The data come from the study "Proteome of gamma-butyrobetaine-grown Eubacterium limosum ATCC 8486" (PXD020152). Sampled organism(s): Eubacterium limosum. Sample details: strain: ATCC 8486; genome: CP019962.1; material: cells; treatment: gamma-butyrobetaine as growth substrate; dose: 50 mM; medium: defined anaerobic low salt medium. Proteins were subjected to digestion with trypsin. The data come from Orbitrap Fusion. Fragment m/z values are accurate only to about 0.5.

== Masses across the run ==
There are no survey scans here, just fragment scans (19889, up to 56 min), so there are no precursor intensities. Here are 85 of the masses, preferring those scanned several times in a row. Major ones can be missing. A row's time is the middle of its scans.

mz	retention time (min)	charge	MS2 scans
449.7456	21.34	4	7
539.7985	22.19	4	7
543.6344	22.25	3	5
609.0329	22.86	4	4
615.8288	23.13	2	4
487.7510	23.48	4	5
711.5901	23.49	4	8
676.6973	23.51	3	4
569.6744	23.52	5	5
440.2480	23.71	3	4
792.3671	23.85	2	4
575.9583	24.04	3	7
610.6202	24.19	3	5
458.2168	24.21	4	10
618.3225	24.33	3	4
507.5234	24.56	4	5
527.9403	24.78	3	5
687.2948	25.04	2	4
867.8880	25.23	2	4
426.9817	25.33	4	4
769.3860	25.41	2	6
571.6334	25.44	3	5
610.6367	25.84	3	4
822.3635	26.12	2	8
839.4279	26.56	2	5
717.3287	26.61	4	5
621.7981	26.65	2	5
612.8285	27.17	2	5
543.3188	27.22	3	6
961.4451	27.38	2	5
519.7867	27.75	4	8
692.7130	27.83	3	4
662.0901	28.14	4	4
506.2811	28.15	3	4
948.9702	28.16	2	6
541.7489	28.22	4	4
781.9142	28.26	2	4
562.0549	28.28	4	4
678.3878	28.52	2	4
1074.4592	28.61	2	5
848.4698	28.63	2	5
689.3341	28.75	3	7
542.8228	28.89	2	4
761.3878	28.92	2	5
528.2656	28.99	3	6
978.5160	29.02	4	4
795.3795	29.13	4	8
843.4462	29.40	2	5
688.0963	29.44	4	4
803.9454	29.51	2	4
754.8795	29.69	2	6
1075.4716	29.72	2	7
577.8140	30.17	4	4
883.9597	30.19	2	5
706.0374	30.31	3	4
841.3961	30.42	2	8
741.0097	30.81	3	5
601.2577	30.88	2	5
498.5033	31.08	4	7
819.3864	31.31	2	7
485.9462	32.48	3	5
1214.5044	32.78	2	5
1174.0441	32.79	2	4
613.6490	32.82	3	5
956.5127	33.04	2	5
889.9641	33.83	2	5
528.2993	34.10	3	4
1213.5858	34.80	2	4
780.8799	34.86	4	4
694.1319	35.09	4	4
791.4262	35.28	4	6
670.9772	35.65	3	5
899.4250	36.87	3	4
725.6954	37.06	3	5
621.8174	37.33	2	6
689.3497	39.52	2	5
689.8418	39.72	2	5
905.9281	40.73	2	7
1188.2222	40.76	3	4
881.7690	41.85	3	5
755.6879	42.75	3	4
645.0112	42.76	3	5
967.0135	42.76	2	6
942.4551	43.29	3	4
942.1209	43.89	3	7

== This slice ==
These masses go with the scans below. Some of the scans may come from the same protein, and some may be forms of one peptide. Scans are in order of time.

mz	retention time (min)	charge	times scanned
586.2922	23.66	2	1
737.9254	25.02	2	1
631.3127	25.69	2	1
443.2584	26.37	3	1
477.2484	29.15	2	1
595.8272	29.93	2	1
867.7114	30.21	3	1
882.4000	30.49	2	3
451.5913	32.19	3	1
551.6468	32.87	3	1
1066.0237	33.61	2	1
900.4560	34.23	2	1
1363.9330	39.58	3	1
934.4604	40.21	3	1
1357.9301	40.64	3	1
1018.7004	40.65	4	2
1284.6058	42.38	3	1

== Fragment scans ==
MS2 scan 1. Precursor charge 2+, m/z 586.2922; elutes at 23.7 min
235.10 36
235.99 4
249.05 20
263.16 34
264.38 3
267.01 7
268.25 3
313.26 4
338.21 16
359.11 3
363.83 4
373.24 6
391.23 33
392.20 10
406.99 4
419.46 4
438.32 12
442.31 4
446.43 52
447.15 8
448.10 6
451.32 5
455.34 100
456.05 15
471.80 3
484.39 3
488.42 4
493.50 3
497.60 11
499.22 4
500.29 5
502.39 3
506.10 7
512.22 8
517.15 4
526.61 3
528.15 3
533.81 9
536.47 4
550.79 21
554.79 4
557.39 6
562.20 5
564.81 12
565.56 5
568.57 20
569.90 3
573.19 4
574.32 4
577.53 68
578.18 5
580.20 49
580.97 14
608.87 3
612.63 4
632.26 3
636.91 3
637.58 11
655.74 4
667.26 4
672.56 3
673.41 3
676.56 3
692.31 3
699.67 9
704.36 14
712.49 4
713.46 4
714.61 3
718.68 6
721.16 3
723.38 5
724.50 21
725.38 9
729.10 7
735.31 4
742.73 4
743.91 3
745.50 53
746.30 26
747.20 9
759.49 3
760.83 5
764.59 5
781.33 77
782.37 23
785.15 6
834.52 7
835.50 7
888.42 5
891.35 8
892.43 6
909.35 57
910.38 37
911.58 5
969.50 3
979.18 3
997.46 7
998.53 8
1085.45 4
Fragment matches: 338.21 [y2+ +YR] | 451.32 [y3+ +L] | 580.20 [y4+ +E] | 637.58 [y5+ +G] | 724.50 [y6+ +S] | 781.33 [y7+ +G] | 909.35 [y8+ +Q] | 455.34 [y8++] | 263.16 [b2+ +YV] | 391.23 [b3+ +Q] | 834.52 [b8+] | 997.46 [b9+ +Y] | 373.24 [b3-H2O+] | 704.36 [b7-NH3+] | 235.10 [a2+] | 577.53 [precursor-H2O++] | 392.20 [b3+ isotope] | 725.38 [y6+ isotope] | 782.37 [y7+ isotope] | 910.38 [y8+ isotope]
Sequence: YVQGSGELYR [0.99]
Protein: Glycerol dehydrogenase (PTZ04_04905, A0ABT5UKZ9)

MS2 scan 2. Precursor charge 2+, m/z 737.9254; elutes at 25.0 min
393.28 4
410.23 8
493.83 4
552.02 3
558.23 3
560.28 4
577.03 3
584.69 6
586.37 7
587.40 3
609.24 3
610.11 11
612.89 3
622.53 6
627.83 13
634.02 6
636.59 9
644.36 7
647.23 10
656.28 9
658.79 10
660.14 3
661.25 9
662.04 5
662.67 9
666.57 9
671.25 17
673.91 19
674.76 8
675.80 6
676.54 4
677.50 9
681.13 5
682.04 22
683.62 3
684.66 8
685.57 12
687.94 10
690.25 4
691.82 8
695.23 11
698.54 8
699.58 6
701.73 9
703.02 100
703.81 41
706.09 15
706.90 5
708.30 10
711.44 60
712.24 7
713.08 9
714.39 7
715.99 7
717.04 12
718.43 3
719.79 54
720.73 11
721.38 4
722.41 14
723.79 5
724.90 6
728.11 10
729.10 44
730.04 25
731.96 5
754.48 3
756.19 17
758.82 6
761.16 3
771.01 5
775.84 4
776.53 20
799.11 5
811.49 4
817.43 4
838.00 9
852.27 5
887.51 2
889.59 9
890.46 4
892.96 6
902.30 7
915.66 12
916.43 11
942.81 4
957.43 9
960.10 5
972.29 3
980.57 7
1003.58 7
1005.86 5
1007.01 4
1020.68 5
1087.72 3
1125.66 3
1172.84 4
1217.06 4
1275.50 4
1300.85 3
Fragment matches: 560.28 [y5+] | 776.53 [y7+ +TD] | 889.59 [y8+ +I] | 673.91 [y12++] | 586.37 [b5+] | 915.66 [b8+ +ITD] | 1300.85 [b12+] | 729.10 [precursor-H2O++] | 587.40 [b5+ isotope] | 890.46 [y8+ isotope]
Sequence: KALC(cam)LITDSGLKR [0.90]
Protein: Glycerol dehydrogenase (PTZ04_04905, A0ABT5UKZ9)

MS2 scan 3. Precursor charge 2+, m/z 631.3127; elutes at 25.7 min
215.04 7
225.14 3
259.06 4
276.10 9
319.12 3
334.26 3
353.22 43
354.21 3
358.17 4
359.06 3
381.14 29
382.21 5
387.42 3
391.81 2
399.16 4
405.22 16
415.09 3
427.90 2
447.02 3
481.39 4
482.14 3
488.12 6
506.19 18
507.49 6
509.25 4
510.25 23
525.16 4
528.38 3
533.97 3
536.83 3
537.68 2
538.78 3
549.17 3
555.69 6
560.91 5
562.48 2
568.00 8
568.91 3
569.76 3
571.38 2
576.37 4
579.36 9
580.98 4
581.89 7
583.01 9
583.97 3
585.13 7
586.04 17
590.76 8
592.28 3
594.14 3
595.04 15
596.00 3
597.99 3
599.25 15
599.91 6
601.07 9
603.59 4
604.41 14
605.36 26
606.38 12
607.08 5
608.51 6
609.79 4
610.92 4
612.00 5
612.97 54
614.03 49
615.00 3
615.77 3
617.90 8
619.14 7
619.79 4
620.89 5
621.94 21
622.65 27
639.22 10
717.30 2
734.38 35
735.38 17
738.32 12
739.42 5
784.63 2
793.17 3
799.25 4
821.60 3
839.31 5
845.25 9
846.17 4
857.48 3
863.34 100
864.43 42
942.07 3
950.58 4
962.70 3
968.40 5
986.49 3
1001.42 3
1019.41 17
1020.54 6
Fragment matches: 276.10 [y2+ +EK] | 405.22 [y3+ +E] | 506.19 [y4+ +T] | 605.36 [y5+ +V] | 734.38 [y6+ +E] | 863.34 [y7+ +E] | 1019.41 [y9+ +GV] | 399.16 [b4+] | 986.49 [b9+] | 259.06 [y2-NH3+] | 717.30 [y6-NH3+] | 845.25 [y7-H2O+] | 1001.42 [y9-H2O+] | 225.14 [b2-H2O+] | 381.14 [b4-H2O+] | 639.22 [b6-H2O+] | 738.32 [b7-H2O+] | 968.40 [b9-H2O+] | 215.04 [a2+] | 510.25 [b5-H2O+ or y9++] | 382.21 [b4-H2O+ isotope] | 606.38 [y5+ isotope] | 735.38 [y6+ isotope] | 739.42 [b7-H2O+ isotope] | 846.17 [y7-H2O+ isotope] | 864.43 [y7+ isotope] | 1020.54 [y9+ isotope]
Sequence: ELGVEEVTEEK [0.99]
Protein: Glycerol dehydrogenase (PTZ04_04905, A0ABT5UKZ9)

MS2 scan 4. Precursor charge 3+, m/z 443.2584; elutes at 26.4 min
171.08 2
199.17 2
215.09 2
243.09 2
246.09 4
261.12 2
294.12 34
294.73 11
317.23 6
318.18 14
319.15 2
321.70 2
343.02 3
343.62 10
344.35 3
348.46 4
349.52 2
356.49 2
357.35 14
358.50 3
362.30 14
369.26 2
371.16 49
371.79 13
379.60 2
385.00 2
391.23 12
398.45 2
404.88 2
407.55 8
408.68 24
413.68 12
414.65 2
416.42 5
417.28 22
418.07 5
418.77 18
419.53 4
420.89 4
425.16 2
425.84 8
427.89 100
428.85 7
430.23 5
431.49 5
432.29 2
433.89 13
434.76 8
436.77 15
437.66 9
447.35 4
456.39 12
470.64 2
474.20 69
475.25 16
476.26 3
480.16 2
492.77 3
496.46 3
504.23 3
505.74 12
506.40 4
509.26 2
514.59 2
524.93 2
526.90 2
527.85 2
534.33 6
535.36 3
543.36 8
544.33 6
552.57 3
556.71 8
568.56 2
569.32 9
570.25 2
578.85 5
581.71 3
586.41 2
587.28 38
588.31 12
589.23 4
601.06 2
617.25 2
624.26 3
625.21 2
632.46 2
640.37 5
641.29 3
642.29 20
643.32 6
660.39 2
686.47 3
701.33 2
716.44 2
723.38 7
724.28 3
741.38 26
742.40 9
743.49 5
Fragment matches: 318.18 [y4+] | 417.28 [y5+ +V] | 474.20 [y6+ +G] | 587.28 [y7+ +I] | 294.12 [y7++] | 686.47 [y8+ +V] | 343.62 [y8++] | 642.29 [b6+] | 741.38 [b7+ +V] | 371.16 [b7++] | 427.89 [b8++ +I] | 456.39 [b9++ +G] | 505.74 [b10++ +V] | 624.26 [b6-H2O+] | 362.30 [b7-H2O++] | 418.77 [b8-H2O++] | 475.25 [y6+ isotope] | 588.31 [y7+ isotope] | 643.32 [b6+ isotope] | 742.40 [b7+ isotope]
Sequence: EKGIDVVIGVGGGK [0.99]
Protein: Glycerol dehydrogenase (PTZ04_04905, A0ABT5UKZ9)

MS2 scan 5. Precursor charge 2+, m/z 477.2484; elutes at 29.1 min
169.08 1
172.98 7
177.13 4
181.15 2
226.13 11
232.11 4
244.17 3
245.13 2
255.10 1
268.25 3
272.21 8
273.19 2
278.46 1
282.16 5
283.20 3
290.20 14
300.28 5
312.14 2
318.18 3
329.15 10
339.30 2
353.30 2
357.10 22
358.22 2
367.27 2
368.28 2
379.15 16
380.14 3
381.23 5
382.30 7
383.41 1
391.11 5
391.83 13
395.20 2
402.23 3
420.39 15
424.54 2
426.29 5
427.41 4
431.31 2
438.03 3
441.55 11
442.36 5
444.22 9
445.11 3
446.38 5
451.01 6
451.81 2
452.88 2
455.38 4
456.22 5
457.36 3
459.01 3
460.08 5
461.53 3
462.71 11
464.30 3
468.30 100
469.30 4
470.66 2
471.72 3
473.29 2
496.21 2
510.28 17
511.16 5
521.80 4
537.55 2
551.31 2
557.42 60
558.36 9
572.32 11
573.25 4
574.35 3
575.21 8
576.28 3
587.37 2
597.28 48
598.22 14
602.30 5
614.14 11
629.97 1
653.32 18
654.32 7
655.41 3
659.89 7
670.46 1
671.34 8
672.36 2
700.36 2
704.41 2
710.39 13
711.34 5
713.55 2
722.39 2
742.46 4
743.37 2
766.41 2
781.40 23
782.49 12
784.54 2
Fragment matches: 232.11 [y2+ +GR] | 379.15 [y3+ +F] | 510.28 [y4+ +M] | 597.28 [y5+ +S] | 710.39 [y6+ +L] | 781.40 [y7+ +A] | 172.98 [b2+ +AT] | 244.17 [b3+ +A] | 357.10 [b4+ +L] | 444.22 [b5+ +S] | 575.21 [b6+ +M] | 722.39 [b7+ +F] | 290.20 [y5-H2O++] | 226.13 [b3-H2O+] | 426.29 [b5-H2O+] | 468.30 [precursor-H2O++] | 358.22 [b4+ isotope] | 380.14 [y3+ isotope] | 445.11 [b5+ isotope] | 511.16 [y4+ isotope] | 576.28 [b6+ isotope] | 598.22 [y5+ isotope] | 711.34 [y6+ isotope] | 782.49 [y7+ isotope]
Sequence: ATALSMFGR [0.99]
Protein: TIGR00299 family protein (B2M23_11065, A0AAC9QUR3)

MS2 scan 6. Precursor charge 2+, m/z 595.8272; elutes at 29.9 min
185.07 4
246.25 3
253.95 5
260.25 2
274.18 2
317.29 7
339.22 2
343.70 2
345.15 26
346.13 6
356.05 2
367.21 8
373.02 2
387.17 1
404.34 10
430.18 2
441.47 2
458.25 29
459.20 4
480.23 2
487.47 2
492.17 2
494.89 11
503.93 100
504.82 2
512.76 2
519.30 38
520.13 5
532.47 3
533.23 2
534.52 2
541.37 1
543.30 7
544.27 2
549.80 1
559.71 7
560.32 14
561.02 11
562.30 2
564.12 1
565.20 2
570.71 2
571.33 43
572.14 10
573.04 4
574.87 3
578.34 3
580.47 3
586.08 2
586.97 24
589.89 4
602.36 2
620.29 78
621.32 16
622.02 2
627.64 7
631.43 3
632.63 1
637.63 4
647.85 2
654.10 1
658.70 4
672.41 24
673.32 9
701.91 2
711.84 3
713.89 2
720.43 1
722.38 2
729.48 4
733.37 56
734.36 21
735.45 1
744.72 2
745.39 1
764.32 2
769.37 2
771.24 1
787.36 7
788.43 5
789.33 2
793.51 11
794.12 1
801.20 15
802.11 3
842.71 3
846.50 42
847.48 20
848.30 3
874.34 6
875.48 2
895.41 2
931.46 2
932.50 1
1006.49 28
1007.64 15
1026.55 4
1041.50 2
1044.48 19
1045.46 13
Fragment matches: 404.34 [y4+] | 519.30 [y5+ +D] | 620.29 [y6+ +T] | 733.37 [y7+ +I] | 367.21 [y7++] | 846.50 [y8+ +L] | 1006.49 [y9+ +C(cam)] | 503.93 [y9++] | 560.32 [y10++ +L] | 185.07 [b2+ +AL] | 345.15 [b3+ +C(cam)] | 458.25 [b4+ +L] | 571.33 [b5+ +I] | 672.41 [b6+ +T] | 787.36 [b7+ +D] | 874.34 [b8+ +S] | 931.46 [b9+ +G] | 1044.48 [b10+ +L] | 602.36 [y6-H2O+] | 494.89 [y9-H2O++] | 1026.55 [b10-H2O+] | 430.18 [a4+] | 543.30 [a5+] | 586.97 [precursor-H2O++] | 459.20 [b4+ isotope] | 520.13 [y5+ isotope] | 572.14 [b5+ isotope] | 621.32 [y6+ isotope] | 673.32 [b6+ isotope] | 734.36 [y7+ isotope] | 847.48 [y8+ isotope] | 875.48 [b8+ isotope] | 1007.64 [y9+ isotope] | 1045.46 [b10+ isotope]
Sequence: ALC(cam)LITDSGLK [0.99]
Protein: Glycerol dehydrogenase (PTZ04_04905, A0ABT5UKZ9)

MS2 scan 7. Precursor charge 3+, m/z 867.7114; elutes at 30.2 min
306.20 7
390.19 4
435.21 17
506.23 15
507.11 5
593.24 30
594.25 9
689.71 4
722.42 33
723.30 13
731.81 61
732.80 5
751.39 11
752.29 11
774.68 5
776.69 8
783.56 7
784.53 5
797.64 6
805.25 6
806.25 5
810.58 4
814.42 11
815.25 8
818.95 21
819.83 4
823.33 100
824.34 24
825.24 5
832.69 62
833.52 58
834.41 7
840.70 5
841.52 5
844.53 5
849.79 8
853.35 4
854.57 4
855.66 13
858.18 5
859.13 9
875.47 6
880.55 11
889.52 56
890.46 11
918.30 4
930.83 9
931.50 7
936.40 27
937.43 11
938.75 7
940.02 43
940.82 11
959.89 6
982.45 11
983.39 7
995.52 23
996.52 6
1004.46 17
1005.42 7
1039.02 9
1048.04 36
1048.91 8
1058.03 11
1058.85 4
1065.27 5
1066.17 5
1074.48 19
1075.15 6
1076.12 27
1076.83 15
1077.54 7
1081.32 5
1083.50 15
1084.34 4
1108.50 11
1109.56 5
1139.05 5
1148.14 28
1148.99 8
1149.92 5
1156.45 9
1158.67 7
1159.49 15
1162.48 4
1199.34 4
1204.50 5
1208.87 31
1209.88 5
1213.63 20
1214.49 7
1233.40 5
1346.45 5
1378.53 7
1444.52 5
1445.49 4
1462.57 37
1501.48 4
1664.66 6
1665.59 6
Fragment matches: none made
Sequence: unassigned

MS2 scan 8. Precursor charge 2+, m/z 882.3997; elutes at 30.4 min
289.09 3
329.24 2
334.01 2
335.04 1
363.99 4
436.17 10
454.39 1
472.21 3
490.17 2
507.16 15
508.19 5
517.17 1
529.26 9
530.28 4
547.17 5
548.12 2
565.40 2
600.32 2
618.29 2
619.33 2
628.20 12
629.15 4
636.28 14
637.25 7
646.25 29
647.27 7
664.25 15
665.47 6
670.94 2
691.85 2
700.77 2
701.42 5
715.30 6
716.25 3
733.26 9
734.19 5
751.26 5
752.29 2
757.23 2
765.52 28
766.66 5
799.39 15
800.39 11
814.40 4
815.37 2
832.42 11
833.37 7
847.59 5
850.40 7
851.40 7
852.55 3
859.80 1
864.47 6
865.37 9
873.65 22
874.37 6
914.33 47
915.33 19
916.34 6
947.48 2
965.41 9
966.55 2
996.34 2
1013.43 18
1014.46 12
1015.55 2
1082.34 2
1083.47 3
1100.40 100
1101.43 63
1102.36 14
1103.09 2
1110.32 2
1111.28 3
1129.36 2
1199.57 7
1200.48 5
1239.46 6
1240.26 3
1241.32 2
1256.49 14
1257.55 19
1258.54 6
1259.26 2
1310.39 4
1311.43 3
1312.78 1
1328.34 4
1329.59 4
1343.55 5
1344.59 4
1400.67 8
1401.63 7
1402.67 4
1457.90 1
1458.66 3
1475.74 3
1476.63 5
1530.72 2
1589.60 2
Fragment matches: 289.09 [y2+ +NR] | 436.17 [y3+ +F] | 636.28 [y5+ +EA] | 799.39 [y6+ +Y] | 914.33 [y7+ +D] | 1013.43 [y8+ +V] | 1100.40 [y9+ +S] | 1199.57 [y10+ +V] | 600.32 [y10++] | 1256.49 [y11+ +G] | 1343.55 [y12+ +S] | 1400.67 [y13+ +G] | 700.77 [y13++] | 765.52 [y14++ +E] | 363.99 [b3+ +SFE] | 508.19 [b5+ +GS] | 664.25 [b7+ +GV] | 751.26 [b8+ +S] | 850.40 [b9+ +V] | 965.41 [b10+ +D] | 1257.55 [b12+ +YE] | 1475.74 [b14+ +AF] | 1589.60 [b15+ +N] | 1083.47 [y9-NH3+] | 547.17 [b6-H2O+] | 646.25 [b7-H2O+] | 733.26 [b8-H2O+] | 832.42 [b9-H2O+] | 507.16 [y4+ or y8++] | 873.65 [precursor-H2O++] | 548.12 [b6-H2O+ isotope] | 637.25 [y5+ isotope] | 734.19 [b8-H2O+ isotope] | 752.29 [b8+ isotope] | 833.37 [b9-H2O+ isotope] | 915.33 [y7+ isotope] | 966.55 [b10+ isotope] | 1014.46 [y8+ isotope] | 1101.43 [y9+ isotope] | 1200.48 [y10+ isotope] | 1258.54 [b12+ isotope] | 1344.59 [y12+ isotope] | 1401.63 [y13+ isotope]
Sequence: SFEGSGVSVDYEAFNR [0.99]
Protein: Glycerol dehydrogenase (PTZ04_04905, A0ABT5UKZ9)

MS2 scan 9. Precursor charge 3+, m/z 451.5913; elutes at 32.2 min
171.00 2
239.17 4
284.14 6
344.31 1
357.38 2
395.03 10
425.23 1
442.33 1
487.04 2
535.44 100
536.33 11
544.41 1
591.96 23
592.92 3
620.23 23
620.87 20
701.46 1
Fragment matches: 487.04 [y8++] | 535.44 [y9++ +P] | 357.38 [y9+++] | 591.96 [y10++ +L] | 395.03 [y10+++] | 620.23 [y11++ +G] | 171.00 [b2+ +LG]
Sequence: LGLPGFHLEIEK [0.90]
Protein: TIGR00299 family protein (B2M23_11065, A0AAC9QUR3)

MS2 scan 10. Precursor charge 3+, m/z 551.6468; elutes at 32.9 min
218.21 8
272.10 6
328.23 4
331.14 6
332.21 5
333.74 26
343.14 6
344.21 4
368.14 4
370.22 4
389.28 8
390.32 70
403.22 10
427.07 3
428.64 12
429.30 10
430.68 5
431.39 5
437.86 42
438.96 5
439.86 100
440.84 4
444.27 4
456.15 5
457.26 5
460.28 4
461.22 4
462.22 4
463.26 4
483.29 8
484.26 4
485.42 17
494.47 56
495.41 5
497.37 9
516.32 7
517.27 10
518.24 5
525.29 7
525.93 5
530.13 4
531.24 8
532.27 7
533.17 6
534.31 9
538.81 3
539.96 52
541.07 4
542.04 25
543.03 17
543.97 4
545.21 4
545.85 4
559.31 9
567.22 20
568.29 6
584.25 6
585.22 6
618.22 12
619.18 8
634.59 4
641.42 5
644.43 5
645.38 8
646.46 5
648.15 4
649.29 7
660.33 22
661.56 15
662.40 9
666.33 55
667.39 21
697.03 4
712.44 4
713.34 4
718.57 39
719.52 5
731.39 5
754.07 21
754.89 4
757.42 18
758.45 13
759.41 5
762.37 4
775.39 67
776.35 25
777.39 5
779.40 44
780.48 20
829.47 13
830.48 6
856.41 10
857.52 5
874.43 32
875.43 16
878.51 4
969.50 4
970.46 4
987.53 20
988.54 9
Fragment matches: 331.14 [y3+ +IAK] | 444.27 [y4+ +I] | 559.31 [y5+ +D] | 660.33 [y6+ +T] | 775.39 [y7+ +D] | 874.43 [y8+ +V] | 437.86 [y8++] | 987.53 [y9+ +L] | 494.47 [y9++] | 567.22 [b5+] | 666.33 [b6+ +V] | 779.40 [b7+ +L] | 390.32 [b7++] | 878.51 [b8+ +V] | 439.86 [b8++] | 497.37 [b9++ +D] | 718.57 [b13++] | 856.41 [y8-H2O+] | 485.42 [y9-H2O++] | 754.07 [b14++ or y14-H2O++] | 568.29 [b5+ isotope] | 667.39 [b6+ isotope] | 776.35 [y7+ isotope] | 780.48 [b7+ isotope] | 857.52 [y8-H2O+ isotope] | 875.43 [y8+ isotope] | 988.54 [y9+ isotope]
Sequence: QNPNLVLVDTDIIAK [0.99]
Protein: Glycerol dehydrogenase (PTZ04_04905, A0ABT5UKZ9)

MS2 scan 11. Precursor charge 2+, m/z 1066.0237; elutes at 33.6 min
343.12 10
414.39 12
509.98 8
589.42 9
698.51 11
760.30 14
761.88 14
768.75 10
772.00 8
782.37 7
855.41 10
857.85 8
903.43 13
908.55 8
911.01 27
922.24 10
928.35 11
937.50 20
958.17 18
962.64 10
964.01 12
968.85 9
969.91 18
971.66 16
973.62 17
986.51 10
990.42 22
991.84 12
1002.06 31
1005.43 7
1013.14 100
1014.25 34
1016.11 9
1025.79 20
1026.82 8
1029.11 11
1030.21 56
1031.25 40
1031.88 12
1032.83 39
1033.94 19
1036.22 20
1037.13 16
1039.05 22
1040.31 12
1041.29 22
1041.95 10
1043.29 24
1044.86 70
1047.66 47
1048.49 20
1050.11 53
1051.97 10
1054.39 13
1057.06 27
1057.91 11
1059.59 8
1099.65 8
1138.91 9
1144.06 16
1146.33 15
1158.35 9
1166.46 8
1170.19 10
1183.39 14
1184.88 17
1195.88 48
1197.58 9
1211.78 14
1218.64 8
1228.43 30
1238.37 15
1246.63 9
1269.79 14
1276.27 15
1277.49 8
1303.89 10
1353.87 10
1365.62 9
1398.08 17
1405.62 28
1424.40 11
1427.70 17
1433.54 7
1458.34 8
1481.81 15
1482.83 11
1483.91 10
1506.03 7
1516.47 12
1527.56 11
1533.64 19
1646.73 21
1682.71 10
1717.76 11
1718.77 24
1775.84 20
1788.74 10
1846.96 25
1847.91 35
Fragment matches: 343.12 [y3+ +PVK] | 414.39 [y4+ +A] | 903.43 [y9+] | 1032.83 [y10+ +E] | 1405.62 [y13+ +EMI] | 1533.64 [y14+ +Q] | 1646.73 [y15+ +I] | 1775.84 [y16+ +E] | 1846.96 [y17+ +A] | 855.41 [b7+] | 986.51 [b8+ +M] | 1099.65 [b9+ +I] | 1228.43 [b10+ +E] | 1717.76 [b15+] | 1788.74 [b16+ +A] | 1057.06 [precursor-H2O++] | 1033.94 [y10+ isotope] | 1847.91 [y17+ isotope]
Sequence: HFAEIQEMIESSSLDAPVK [0.99]
Protein: TIGR00299 family protein (B2M23_11065, A0AAC9QUR3)

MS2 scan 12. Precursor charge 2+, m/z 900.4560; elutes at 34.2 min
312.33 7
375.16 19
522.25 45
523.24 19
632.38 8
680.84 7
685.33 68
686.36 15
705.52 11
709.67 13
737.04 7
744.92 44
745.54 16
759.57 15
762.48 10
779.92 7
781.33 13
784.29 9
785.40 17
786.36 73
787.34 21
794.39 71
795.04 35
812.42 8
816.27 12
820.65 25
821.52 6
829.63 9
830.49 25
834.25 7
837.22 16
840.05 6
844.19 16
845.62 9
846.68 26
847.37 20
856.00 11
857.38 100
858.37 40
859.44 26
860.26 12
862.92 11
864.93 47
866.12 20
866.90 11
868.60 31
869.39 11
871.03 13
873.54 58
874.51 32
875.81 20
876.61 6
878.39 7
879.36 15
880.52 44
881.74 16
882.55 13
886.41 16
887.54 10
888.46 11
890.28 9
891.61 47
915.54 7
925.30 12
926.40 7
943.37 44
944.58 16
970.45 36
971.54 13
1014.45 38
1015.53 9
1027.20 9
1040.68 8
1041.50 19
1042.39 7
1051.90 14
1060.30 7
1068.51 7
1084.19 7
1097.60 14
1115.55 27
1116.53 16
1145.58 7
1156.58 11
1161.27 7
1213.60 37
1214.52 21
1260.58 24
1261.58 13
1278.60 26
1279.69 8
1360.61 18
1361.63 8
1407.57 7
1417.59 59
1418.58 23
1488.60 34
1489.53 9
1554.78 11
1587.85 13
Fragment matches: 375.16 [y3+ +EAR] | 522.25 [y4+ +F] | 685.33 [y5+ +Y] | 786.36 [y6+ +T] | 857.38 [y7+ +A] | 970.45 [y8+ +L] | 1041.50 [y9+ +A] | 1156.58 [y10+ +D] | 1213.60 [y11+ +G] | 1360.61 [y12+ +M(ox)] | 680.84 [y12++] | 1417.59 [y13+ +G] | 1488.60 [y14+ +A] | 744.92 [y14++] | 1587.85 [y15+ +V] | 794.39 [y15++] | 312.33 [b3+ +LVV] | 830.49 [b9+] | 943.37 [b10+ +L] | 1014.45 [b11+ +A] | 1115.55 [b12+ +T] | 1278.60 [b13+ +Y] | 1554.78 [b15+ +FE] | 812.42 [b9-H2O+] | 1097.60 [b12-H2O+] | 1260.58 [b13-H2O+] | 1407.57 [b14-H2O+] | 915.54 [a10+] | 891.61 [precursor-H2O++] | 523.24 [y4+ isotope] | 686.36 [y5+ isotope] | 787.34 [y6+ isotope] | 858.37 [y7+ isotope] | 971.54 [y8+ isotope] | 1015.53 [b11+ isotope] | 1042.39 [y9+ isotope] | 1116.53 [b12+ isotope] | 1214.52 [y11+ isotope] | 1261.58 [b13-H2O+ isotope] | 1279.69 [b13+ isotope] | 1361.63 [y12+ isotope] | 1418.58 [y13+ isotope] | 1489.53 [y14+ isotope]
Sequence: LVVAGM(ox)GDALATYFEAR [0.99]
Protein: Glycerol dehydrogenase (PTZ04_04905, A0ABT5UKZ9)

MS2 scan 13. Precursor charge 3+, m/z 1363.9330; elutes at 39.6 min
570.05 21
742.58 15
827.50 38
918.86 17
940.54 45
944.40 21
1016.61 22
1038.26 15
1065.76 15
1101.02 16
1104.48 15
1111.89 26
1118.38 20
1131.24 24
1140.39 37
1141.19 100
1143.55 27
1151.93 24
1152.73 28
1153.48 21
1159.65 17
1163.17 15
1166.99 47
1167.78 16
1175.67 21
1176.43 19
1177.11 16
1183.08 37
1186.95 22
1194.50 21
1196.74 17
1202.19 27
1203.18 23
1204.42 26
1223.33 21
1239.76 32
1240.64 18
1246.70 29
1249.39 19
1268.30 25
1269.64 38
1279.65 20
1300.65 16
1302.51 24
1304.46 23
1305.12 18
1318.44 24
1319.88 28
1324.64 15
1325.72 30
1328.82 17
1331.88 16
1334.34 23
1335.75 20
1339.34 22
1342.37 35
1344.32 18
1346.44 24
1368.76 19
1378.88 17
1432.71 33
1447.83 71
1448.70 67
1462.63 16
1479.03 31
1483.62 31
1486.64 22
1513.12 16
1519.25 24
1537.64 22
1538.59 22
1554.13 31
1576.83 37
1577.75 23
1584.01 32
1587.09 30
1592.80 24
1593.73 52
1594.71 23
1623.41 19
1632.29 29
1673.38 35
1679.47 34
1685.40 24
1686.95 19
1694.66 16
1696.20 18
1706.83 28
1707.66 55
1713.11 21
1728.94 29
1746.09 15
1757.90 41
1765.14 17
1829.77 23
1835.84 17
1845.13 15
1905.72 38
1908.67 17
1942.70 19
Fragment matches: 827.50 [y7+] | 940.54 [y8+ +I] | 1269.64 [y11+ +DTL] | 1432.71 [y12+ +Y] | 1592.80 [y13+ +C(cam)] | 1905.72 [y16+ +AEL] | 1131.24 [y19++ +QNL] | 1166.99 [y20++ +A] | 1202.19 [y21++ +A] | 1318.44 [y23++ +TM] | 1368.76 [y24++ +T] | 1447.83 [y26++ +GT] | 1483.62 [y27++ +A] | 1194.50 [b12+] | 1328.82 [b26++] | 1537.64 [b16-NH3+] | 1183.08 [b24-H2O++] | 1239.76 [b25-H2O++] | 1686.95 [b32-H2O++] | 1538.59 [b16-NH3+ isotope]
Sequence: AC(cam)EASNASTC(cam)AAGTTTMAAQNLAELC(cam)YDTLIEEGFM(ox)AK as its M+2 isotope [0.60]; or AC(cam)EASNASTC(cam)AAGTTTMAAQN(deam)LAELC(cam)YDTLIEEGFM(ox)AK as its M+1 isotope [0.20]; or AC(cam)EASNASTC(cam)AAGTTTMAAQ(deam)NLAELC(cam)YDTLIEEGFM(ox)AK as its M+1 isotope [0.05]
Protein: Glycerol dehydrogenase (PTZ04_04905, A0ABT5UKZ9)

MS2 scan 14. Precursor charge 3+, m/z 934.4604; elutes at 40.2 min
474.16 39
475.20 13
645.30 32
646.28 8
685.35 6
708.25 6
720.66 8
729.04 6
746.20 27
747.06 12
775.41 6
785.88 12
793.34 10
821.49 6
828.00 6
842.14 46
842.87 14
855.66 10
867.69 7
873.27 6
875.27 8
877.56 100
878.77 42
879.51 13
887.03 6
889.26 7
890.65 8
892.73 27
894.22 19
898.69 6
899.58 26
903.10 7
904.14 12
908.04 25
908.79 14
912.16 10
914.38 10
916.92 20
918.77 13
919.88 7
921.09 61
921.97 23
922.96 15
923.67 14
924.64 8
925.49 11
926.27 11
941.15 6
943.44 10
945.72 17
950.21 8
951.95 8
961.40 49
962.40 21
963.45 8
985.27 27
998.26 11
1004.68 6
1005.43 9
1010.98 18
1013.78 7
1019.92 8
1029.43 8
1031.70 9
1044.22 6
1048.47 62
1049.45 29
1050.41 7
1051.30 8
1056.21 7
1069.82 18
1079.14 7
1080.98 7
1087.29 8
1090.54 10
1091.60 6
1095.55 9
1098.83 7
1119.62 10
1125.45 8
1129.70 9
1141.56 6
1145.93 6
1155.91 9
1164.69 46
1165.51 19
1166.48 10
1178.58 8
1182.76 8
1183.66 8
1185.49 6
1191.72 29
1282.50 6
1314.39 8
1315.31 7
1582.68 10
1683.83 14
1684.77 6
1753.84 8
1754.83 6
Fragment matches: 474.16 [y4+] | 793.34 [y7+ +DGF] | 961.40 [y9+ +PA] | 1048.47 [y10+ +S] | 1079.14 [y22++] | 645.30 [b7+] | 746.20 [b8+ +T] | 685.35 [b15++] | 785.88 [b17++ +AE] | 842.14 [b18++ +L] | 1753.84 [b19+ +A] | 877.56 [b19++] | 921.09 [b20++ +S] | 1005.43 [b22++ +PA] | 1164.69 [b25++ +DGF] | 1314.39 [b28++ +PAM] | 775.41 [y7-H2O+] | 943.44 [y9-H2O+] | 1125.45 [b13-H2O+] | 1119.62 [y11+ or y23-H2O++] | 646.28 [b7+ isotope] | 747.06 [b8+ isotope] | 962.40 [y9+ isotope] | 1049.45 [y10+ isotope] | 1754.83 [b19+ isotope]
Sequence: C(cam)AGGEAVTPTGAAILAELASPADGFPAMR [0.90]
Protein: TIGR00299 family protein (B2M23_11065, A0AAC9QUR3)

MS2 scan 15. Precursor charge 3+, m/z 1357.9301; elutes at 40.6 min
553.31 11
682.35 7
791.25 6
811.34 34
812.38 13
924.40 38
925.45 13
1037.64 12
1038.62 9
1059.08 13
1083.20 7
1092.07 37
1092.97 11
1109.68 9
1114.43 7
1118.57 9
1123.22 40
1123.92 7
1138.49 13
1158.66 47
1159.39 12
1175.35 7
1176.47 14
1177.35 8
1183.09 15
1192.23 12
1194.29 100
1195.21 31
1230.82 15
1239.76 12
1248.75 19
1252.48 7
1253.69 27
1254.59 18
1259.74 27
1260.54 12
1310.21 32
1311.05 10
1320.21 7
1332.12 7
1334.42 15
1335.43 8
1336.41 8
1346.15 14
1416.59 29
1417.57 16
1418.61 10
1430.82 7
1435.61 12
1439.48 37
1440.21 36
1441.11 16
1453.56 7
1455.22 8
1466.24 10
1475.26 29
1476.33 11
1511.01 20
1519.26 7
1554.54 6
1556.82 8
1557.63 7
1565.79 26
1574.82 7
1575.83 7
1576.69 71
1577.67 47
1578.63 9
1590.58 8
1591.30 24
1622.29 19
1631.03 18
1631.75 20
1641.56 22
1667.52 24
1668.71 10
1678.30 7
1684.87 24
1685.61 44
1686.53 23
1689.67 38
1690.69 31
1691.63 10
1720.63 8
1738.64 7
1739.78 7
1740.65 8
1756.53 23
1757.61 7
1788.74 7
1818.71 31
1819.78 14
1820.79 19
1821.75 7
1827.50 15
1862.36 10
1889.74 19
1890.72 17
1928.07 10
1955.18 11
Fragment matches: 553.31 [y5+] | 682.35 [y6+ +E] | 811.34 [y7+ +E] | 924.40 [y8+ +I] | 1138.49 [y10+ +TL] | 1416.59 [y12+ +YD] | 1576.69 [y13+ +C(cam)] | 1689.67 [y14+ +L] | 1818.71 [y15+ +E] | 1889.74 [y16+ +A] | 1059.08 [y18++ +NL] | 1158.66 [y20++ +AQ] | 1259.74 [y22++ +MA] | 1310.21 [y23++ +T] | 1439.48 [y26++ +GTT] | 1475.26 [y27++ +A] | 1511.01 [y28++ +A] | 1590.58 [y29++ +C(cam)] | 1641.56 [y30++ +T] | 1684.87 [y31++ +S] | 1720.63 [y32++ +A] | 1820.79 [y34++ +SN] | 791.25 [b8+] | 1453.56 [b15+] | 1554.54 [b16+ +T] | 1685.61 [b17+ +M] | 1756.53 [b18+ +A] | 1092.07 [b22++] | 1192.23 [b24++ +AE] | 1248.75 [b25++ +L] | 1574.82 [b30++] | 1631.03 [b31++ +I] | 1788.74 [b34++ +EEG] | 1862.36 [b35++ +F] | 1928.07 [b36++ +M] | 1430.82 [y26-H2O++] | 1466.24 [y27-H2O++] | 1334.42 [b14-H2O+] | 1667.52 [b17-H2O+] | 1738.64 [b18-H2O+] | 1118.57 [b23-H2O++] | 1183.09 [b24-H2O++] | 1565.79 [b30-H2O++] | 1622.29 [b31-H2O++] | 1123.22 [y19++ or b11+] | 1194.29 [b12+ or y21++] | 812.38 [y7+ isotope] | 925.45 [y8+ isotope] | 1417.57 [y12+ isotope] | 1577.67 [y13+ isotope] | 1668.71 [b17-H2O+ isotope] | 1686.53 [b17+ isotope] | 1690.69 [y14+ isotope] | 1739.78 [b18-H2O+ isotope] | 1757.61 [b18+ isotope] | 1819.78 [y15+ isotope] | 1890.72 [y16+ isotope]
Sequence: AC(cam)EASNASTC(cam)AAGTTTMAAQNLAELC(cam)YDTLIEEGFMAK [0.99]
Protein: Glycerol dehydrogenase (PTZ04_04905, A0ABT5UKZ9)

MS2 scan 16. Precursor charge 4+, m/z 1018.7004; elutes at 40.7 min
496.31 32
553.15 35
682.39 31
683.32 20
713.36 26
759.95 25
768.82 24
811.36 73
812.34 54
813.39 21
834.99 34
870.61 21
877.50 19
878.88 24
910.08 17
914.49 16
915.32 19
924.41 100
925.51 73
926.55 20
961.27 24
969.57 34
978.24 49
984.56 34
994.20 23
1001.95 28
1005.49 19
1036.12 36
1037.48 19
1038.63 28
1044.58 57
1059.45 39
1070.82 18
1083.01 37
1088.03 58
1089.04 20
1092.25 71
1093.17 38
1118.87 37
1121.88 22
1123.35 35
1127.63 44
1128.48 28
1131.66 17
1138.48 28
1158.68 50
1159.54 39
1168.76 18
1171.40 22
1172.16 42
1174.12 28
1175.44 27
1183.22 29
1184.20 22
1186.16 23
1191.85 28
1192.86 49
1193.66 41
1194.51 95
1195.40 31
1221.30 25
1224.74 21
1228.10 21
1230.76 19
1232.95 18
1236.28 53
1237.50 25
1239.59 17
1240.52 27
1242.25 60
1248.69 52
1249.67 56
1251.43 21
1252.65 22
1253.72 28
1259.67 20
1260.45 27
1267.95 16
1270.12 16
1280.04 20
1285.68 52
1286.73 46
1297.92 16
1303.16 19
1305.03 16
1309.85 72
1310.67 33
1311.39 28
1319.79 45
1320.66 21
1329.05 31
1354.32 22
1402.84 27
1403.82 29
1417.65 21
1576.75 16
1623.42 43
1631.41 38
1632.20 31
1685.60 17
The same neutral mass as scan 15, at another charge and at about the same time. Shared peaks include that scan's y5+, y6+, y7+, y8+, y10+, y13+, y20++ and y22++.
Fragment matches: 496.31 [y4+] | 553.15 [y5+ +G] | 682.39 [y6+ +E] | 811.36 [y7+ +E] | 924.41 [y8+ +I] | 1037.48 [y9+ +L] | 1138.48 [y10+ +T] | 1253.72 [y11+ +D] | 1576.75 [y13+ +C(cam)Y] | 910.08 [y15++ +EL] | 1001.95 [y17++ +LA] | 1158.68 [y20++ +AQN] | 1259.67 [y22++ +MA] | 1251.43 [b13+] | 1685.60 [b17+] | 914.49 [b19++ +AA] | 978.24 [b20++ +Q] | 1092.25 [b22++ +NL] | 1127.63 [b23++ +A] | 1191.85 [b24++ +E] | 1248.69 [b25++ +L] | 1329.05 [b26++ +C(cam)] | 1631.41 [b31++] | 969.57 [b20-H2O++] | 1083.01 [b22-H2O++] | 1183.22 [b24-H2O++] | 1239.59 [b25-H2O++] | 1319.79 [b26-H2O++] | 1123.35 [b11+ or y19++] | 1194.51 [b12+ or y21++] | 925.51 [y8+ isotope]
Sequence: AC(cam)EASNASTC(cam)AAGTTTMAAQNLAELC(cam)YDTLIEEGFMAK [0.99]
Protein: Glycerol dehydrogenase (PTZ04_04905, A0ABT5UKZ9)

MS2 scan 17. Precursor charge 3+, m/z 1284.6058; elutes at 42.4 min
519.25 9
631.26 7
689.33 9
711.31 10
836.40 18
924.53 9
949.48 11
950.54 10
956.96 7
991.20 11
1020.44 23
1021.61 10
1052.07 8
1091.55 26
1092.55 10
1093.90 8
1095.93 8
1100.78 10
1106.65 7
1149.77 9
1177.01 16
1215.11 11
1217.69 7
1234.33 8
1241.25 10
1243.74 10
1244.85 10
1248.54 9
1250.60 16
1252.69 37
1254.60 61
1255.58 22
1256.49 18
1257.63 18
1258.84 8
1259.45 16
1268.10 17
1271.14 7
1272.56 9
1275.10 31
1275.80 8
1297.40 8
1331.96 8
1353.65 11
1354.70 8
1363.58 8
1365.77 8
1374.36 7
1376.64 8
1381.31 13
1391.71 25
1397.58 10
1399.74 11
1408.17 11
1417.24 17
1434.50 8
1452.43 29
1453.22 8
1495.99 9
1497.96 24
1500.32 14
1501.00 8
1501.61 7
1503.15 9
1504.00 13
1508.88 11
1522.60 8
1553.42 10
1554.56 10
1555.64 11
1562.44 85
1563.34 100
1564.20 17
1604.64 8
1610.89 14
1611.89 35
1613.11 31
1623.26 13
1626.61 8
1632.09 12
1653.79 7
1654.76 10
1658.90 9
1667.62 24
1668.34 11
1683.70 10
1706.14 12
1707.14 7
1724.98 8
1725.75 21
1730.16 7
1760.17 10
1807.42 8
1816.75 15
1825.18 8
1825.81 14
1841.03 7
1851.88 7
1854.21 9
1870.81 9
Fragment matches: 519.25 [y5+] | 689.33 [y7+ +VA] | 836.40 [y8+ +M(ox)] | 949.48 [y9+ +I] | 1020.44 [y10+ +A] | 1091.55 [y11+ +A] | 1254.60 [y12+ +Y] | 1353.65 [y13+ +V] | 1555.64 [y15+ +DS] | 1626.61 [y16+ +A] | 1052.07 [y20++] | 1100.78 [y21++ +P] | 1391.71 [y26++] | 1562.44 [y29++ +PDE] | 1611.89 [y30++ +V] | 1706.14 [y32++ +ST] | 1381.31 [b26++] | 1452.43 [b28++ +AA] | 1508.88 [b29++ +I] | 1632.09 [b31++ +M(ox)V] | 1667.62 [b32++ +A] | 1724.98 [b33++ +D] | 1825.18 [b35++ +SL] | 711.31 [b8-H2O+] | 1252.69 [b13-H2O+] | 1241.25 [b24-H2O++] | 1021.61 [y10+ isotope] | 1092.55 [y11+ isotope] | 1255.58 [y12+ isotope] | 1354.70 [y13+ isotope]
Sequence: AVAEASTVPDESIHNMPFEVTADSVYAAIM(ox)VADSLGK [0.90]
Protein: Glycerol dehydrogenase (PTZ04_04905, A0ABT5UKZ9)

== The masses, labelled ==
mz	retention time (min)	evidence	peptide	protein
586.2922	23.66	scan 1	YVQGSGELYR	Glycerol dehydrogenase (A0ABT5UKZ9)
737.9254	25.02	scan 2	KALC(cam)LITDSGLKR	Glycerol dehydrogenase (A0ABT5UKZ9)
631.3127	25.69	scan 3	ELGVEEVTEEK	Glycerol dehydrogenase (A0ABT5UKZ9)
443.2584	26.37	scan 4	EKGIDVVIGVGGGK	Glycerol dehydrogenase (A0ABT5UKZ9)
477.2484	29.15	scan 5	ATALSMFGR	TIGR00299 family protein (A0AAC9QUR3)
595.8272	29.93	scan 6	ALC(cam)LITDSGLK	Glycerol dehydrogenase (A0ABT5UKZ9)
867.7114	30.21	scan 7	no label	-
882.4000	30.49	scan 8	SFEGSGVSVDYEAFNR	Glycerol dehydrogenase (A0ABT5UKZ9)
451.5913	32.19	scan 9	LGLPGFHLEIEK	TIGR00299 family protein (A0AAC9QUR3)
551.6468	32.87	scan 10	QNPNLVLVDTDIIAK	Glycerol dehydrogenase (A0ABT5UKZ9)
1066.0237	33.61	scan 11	HFAEIQEMIESSSLDAPVK	TIGR00299 family protein (A0AAC9QUR3)
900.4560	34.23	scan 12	LVVAGM(ox)GDALATYFEAR	Glycerol dehydrogenase (A0ABT5UKZ9)
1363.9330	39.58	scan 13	AC(cam)EASNASTC(cam)AAGTTTMAAQNLAELC(cam)YDTLIEEGFM(ox)AK as its M+2 isotope (uncertain)	Glycerol dehydrogenase (A0ABT5UKZ9)
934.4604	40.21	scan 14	C(cam)AGGEAVTPTGAAILAELASPADGFPAMR	TIGR00299 family protein (A0AAC9QUR3)
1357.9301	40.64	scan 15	AC(cam)EASNASTC(cam)AAGTTTMAAQNLAELC(cam)YDTLIEEGFMAK	Glycerol dehydrogenase (A0ABT5UKZ9)
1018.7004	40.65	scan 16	AC(cam)EASNASTC(cam)AAGTTTMAAQNLAELC(cam)YDTLIEEGFMAK	Glycerol dehydrogenase (A0ABT5UKZ9)
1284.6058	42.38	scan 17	AVAEASTVPDESIHNMPFEVTADSVYAAIM(ox)VADSLGK	Glycerol dehydrogenase (A0ABT5UKZ9)

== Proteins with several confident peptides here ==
- Scans 1, 2, 3, 4, 6, 8, 10, 12, 13, 15, 16 and 17: 10 peptides of Glycerol dehydrogenase (PTZ04_04905, A0ABT5UKZ9). These scans cover residues 11-20, 31-43, 51-66, 82-95, 145-159, 164-218, 311-321 and 324-360 of its 364 residues.
- Scans 5, 9, 11 and 14: 4 peptides of TIGR00299 family protein (B2M23_11065, A0AAC9QUR3). These scans cover residues 38-49, 73-100 and 186-214 of its 242 residues.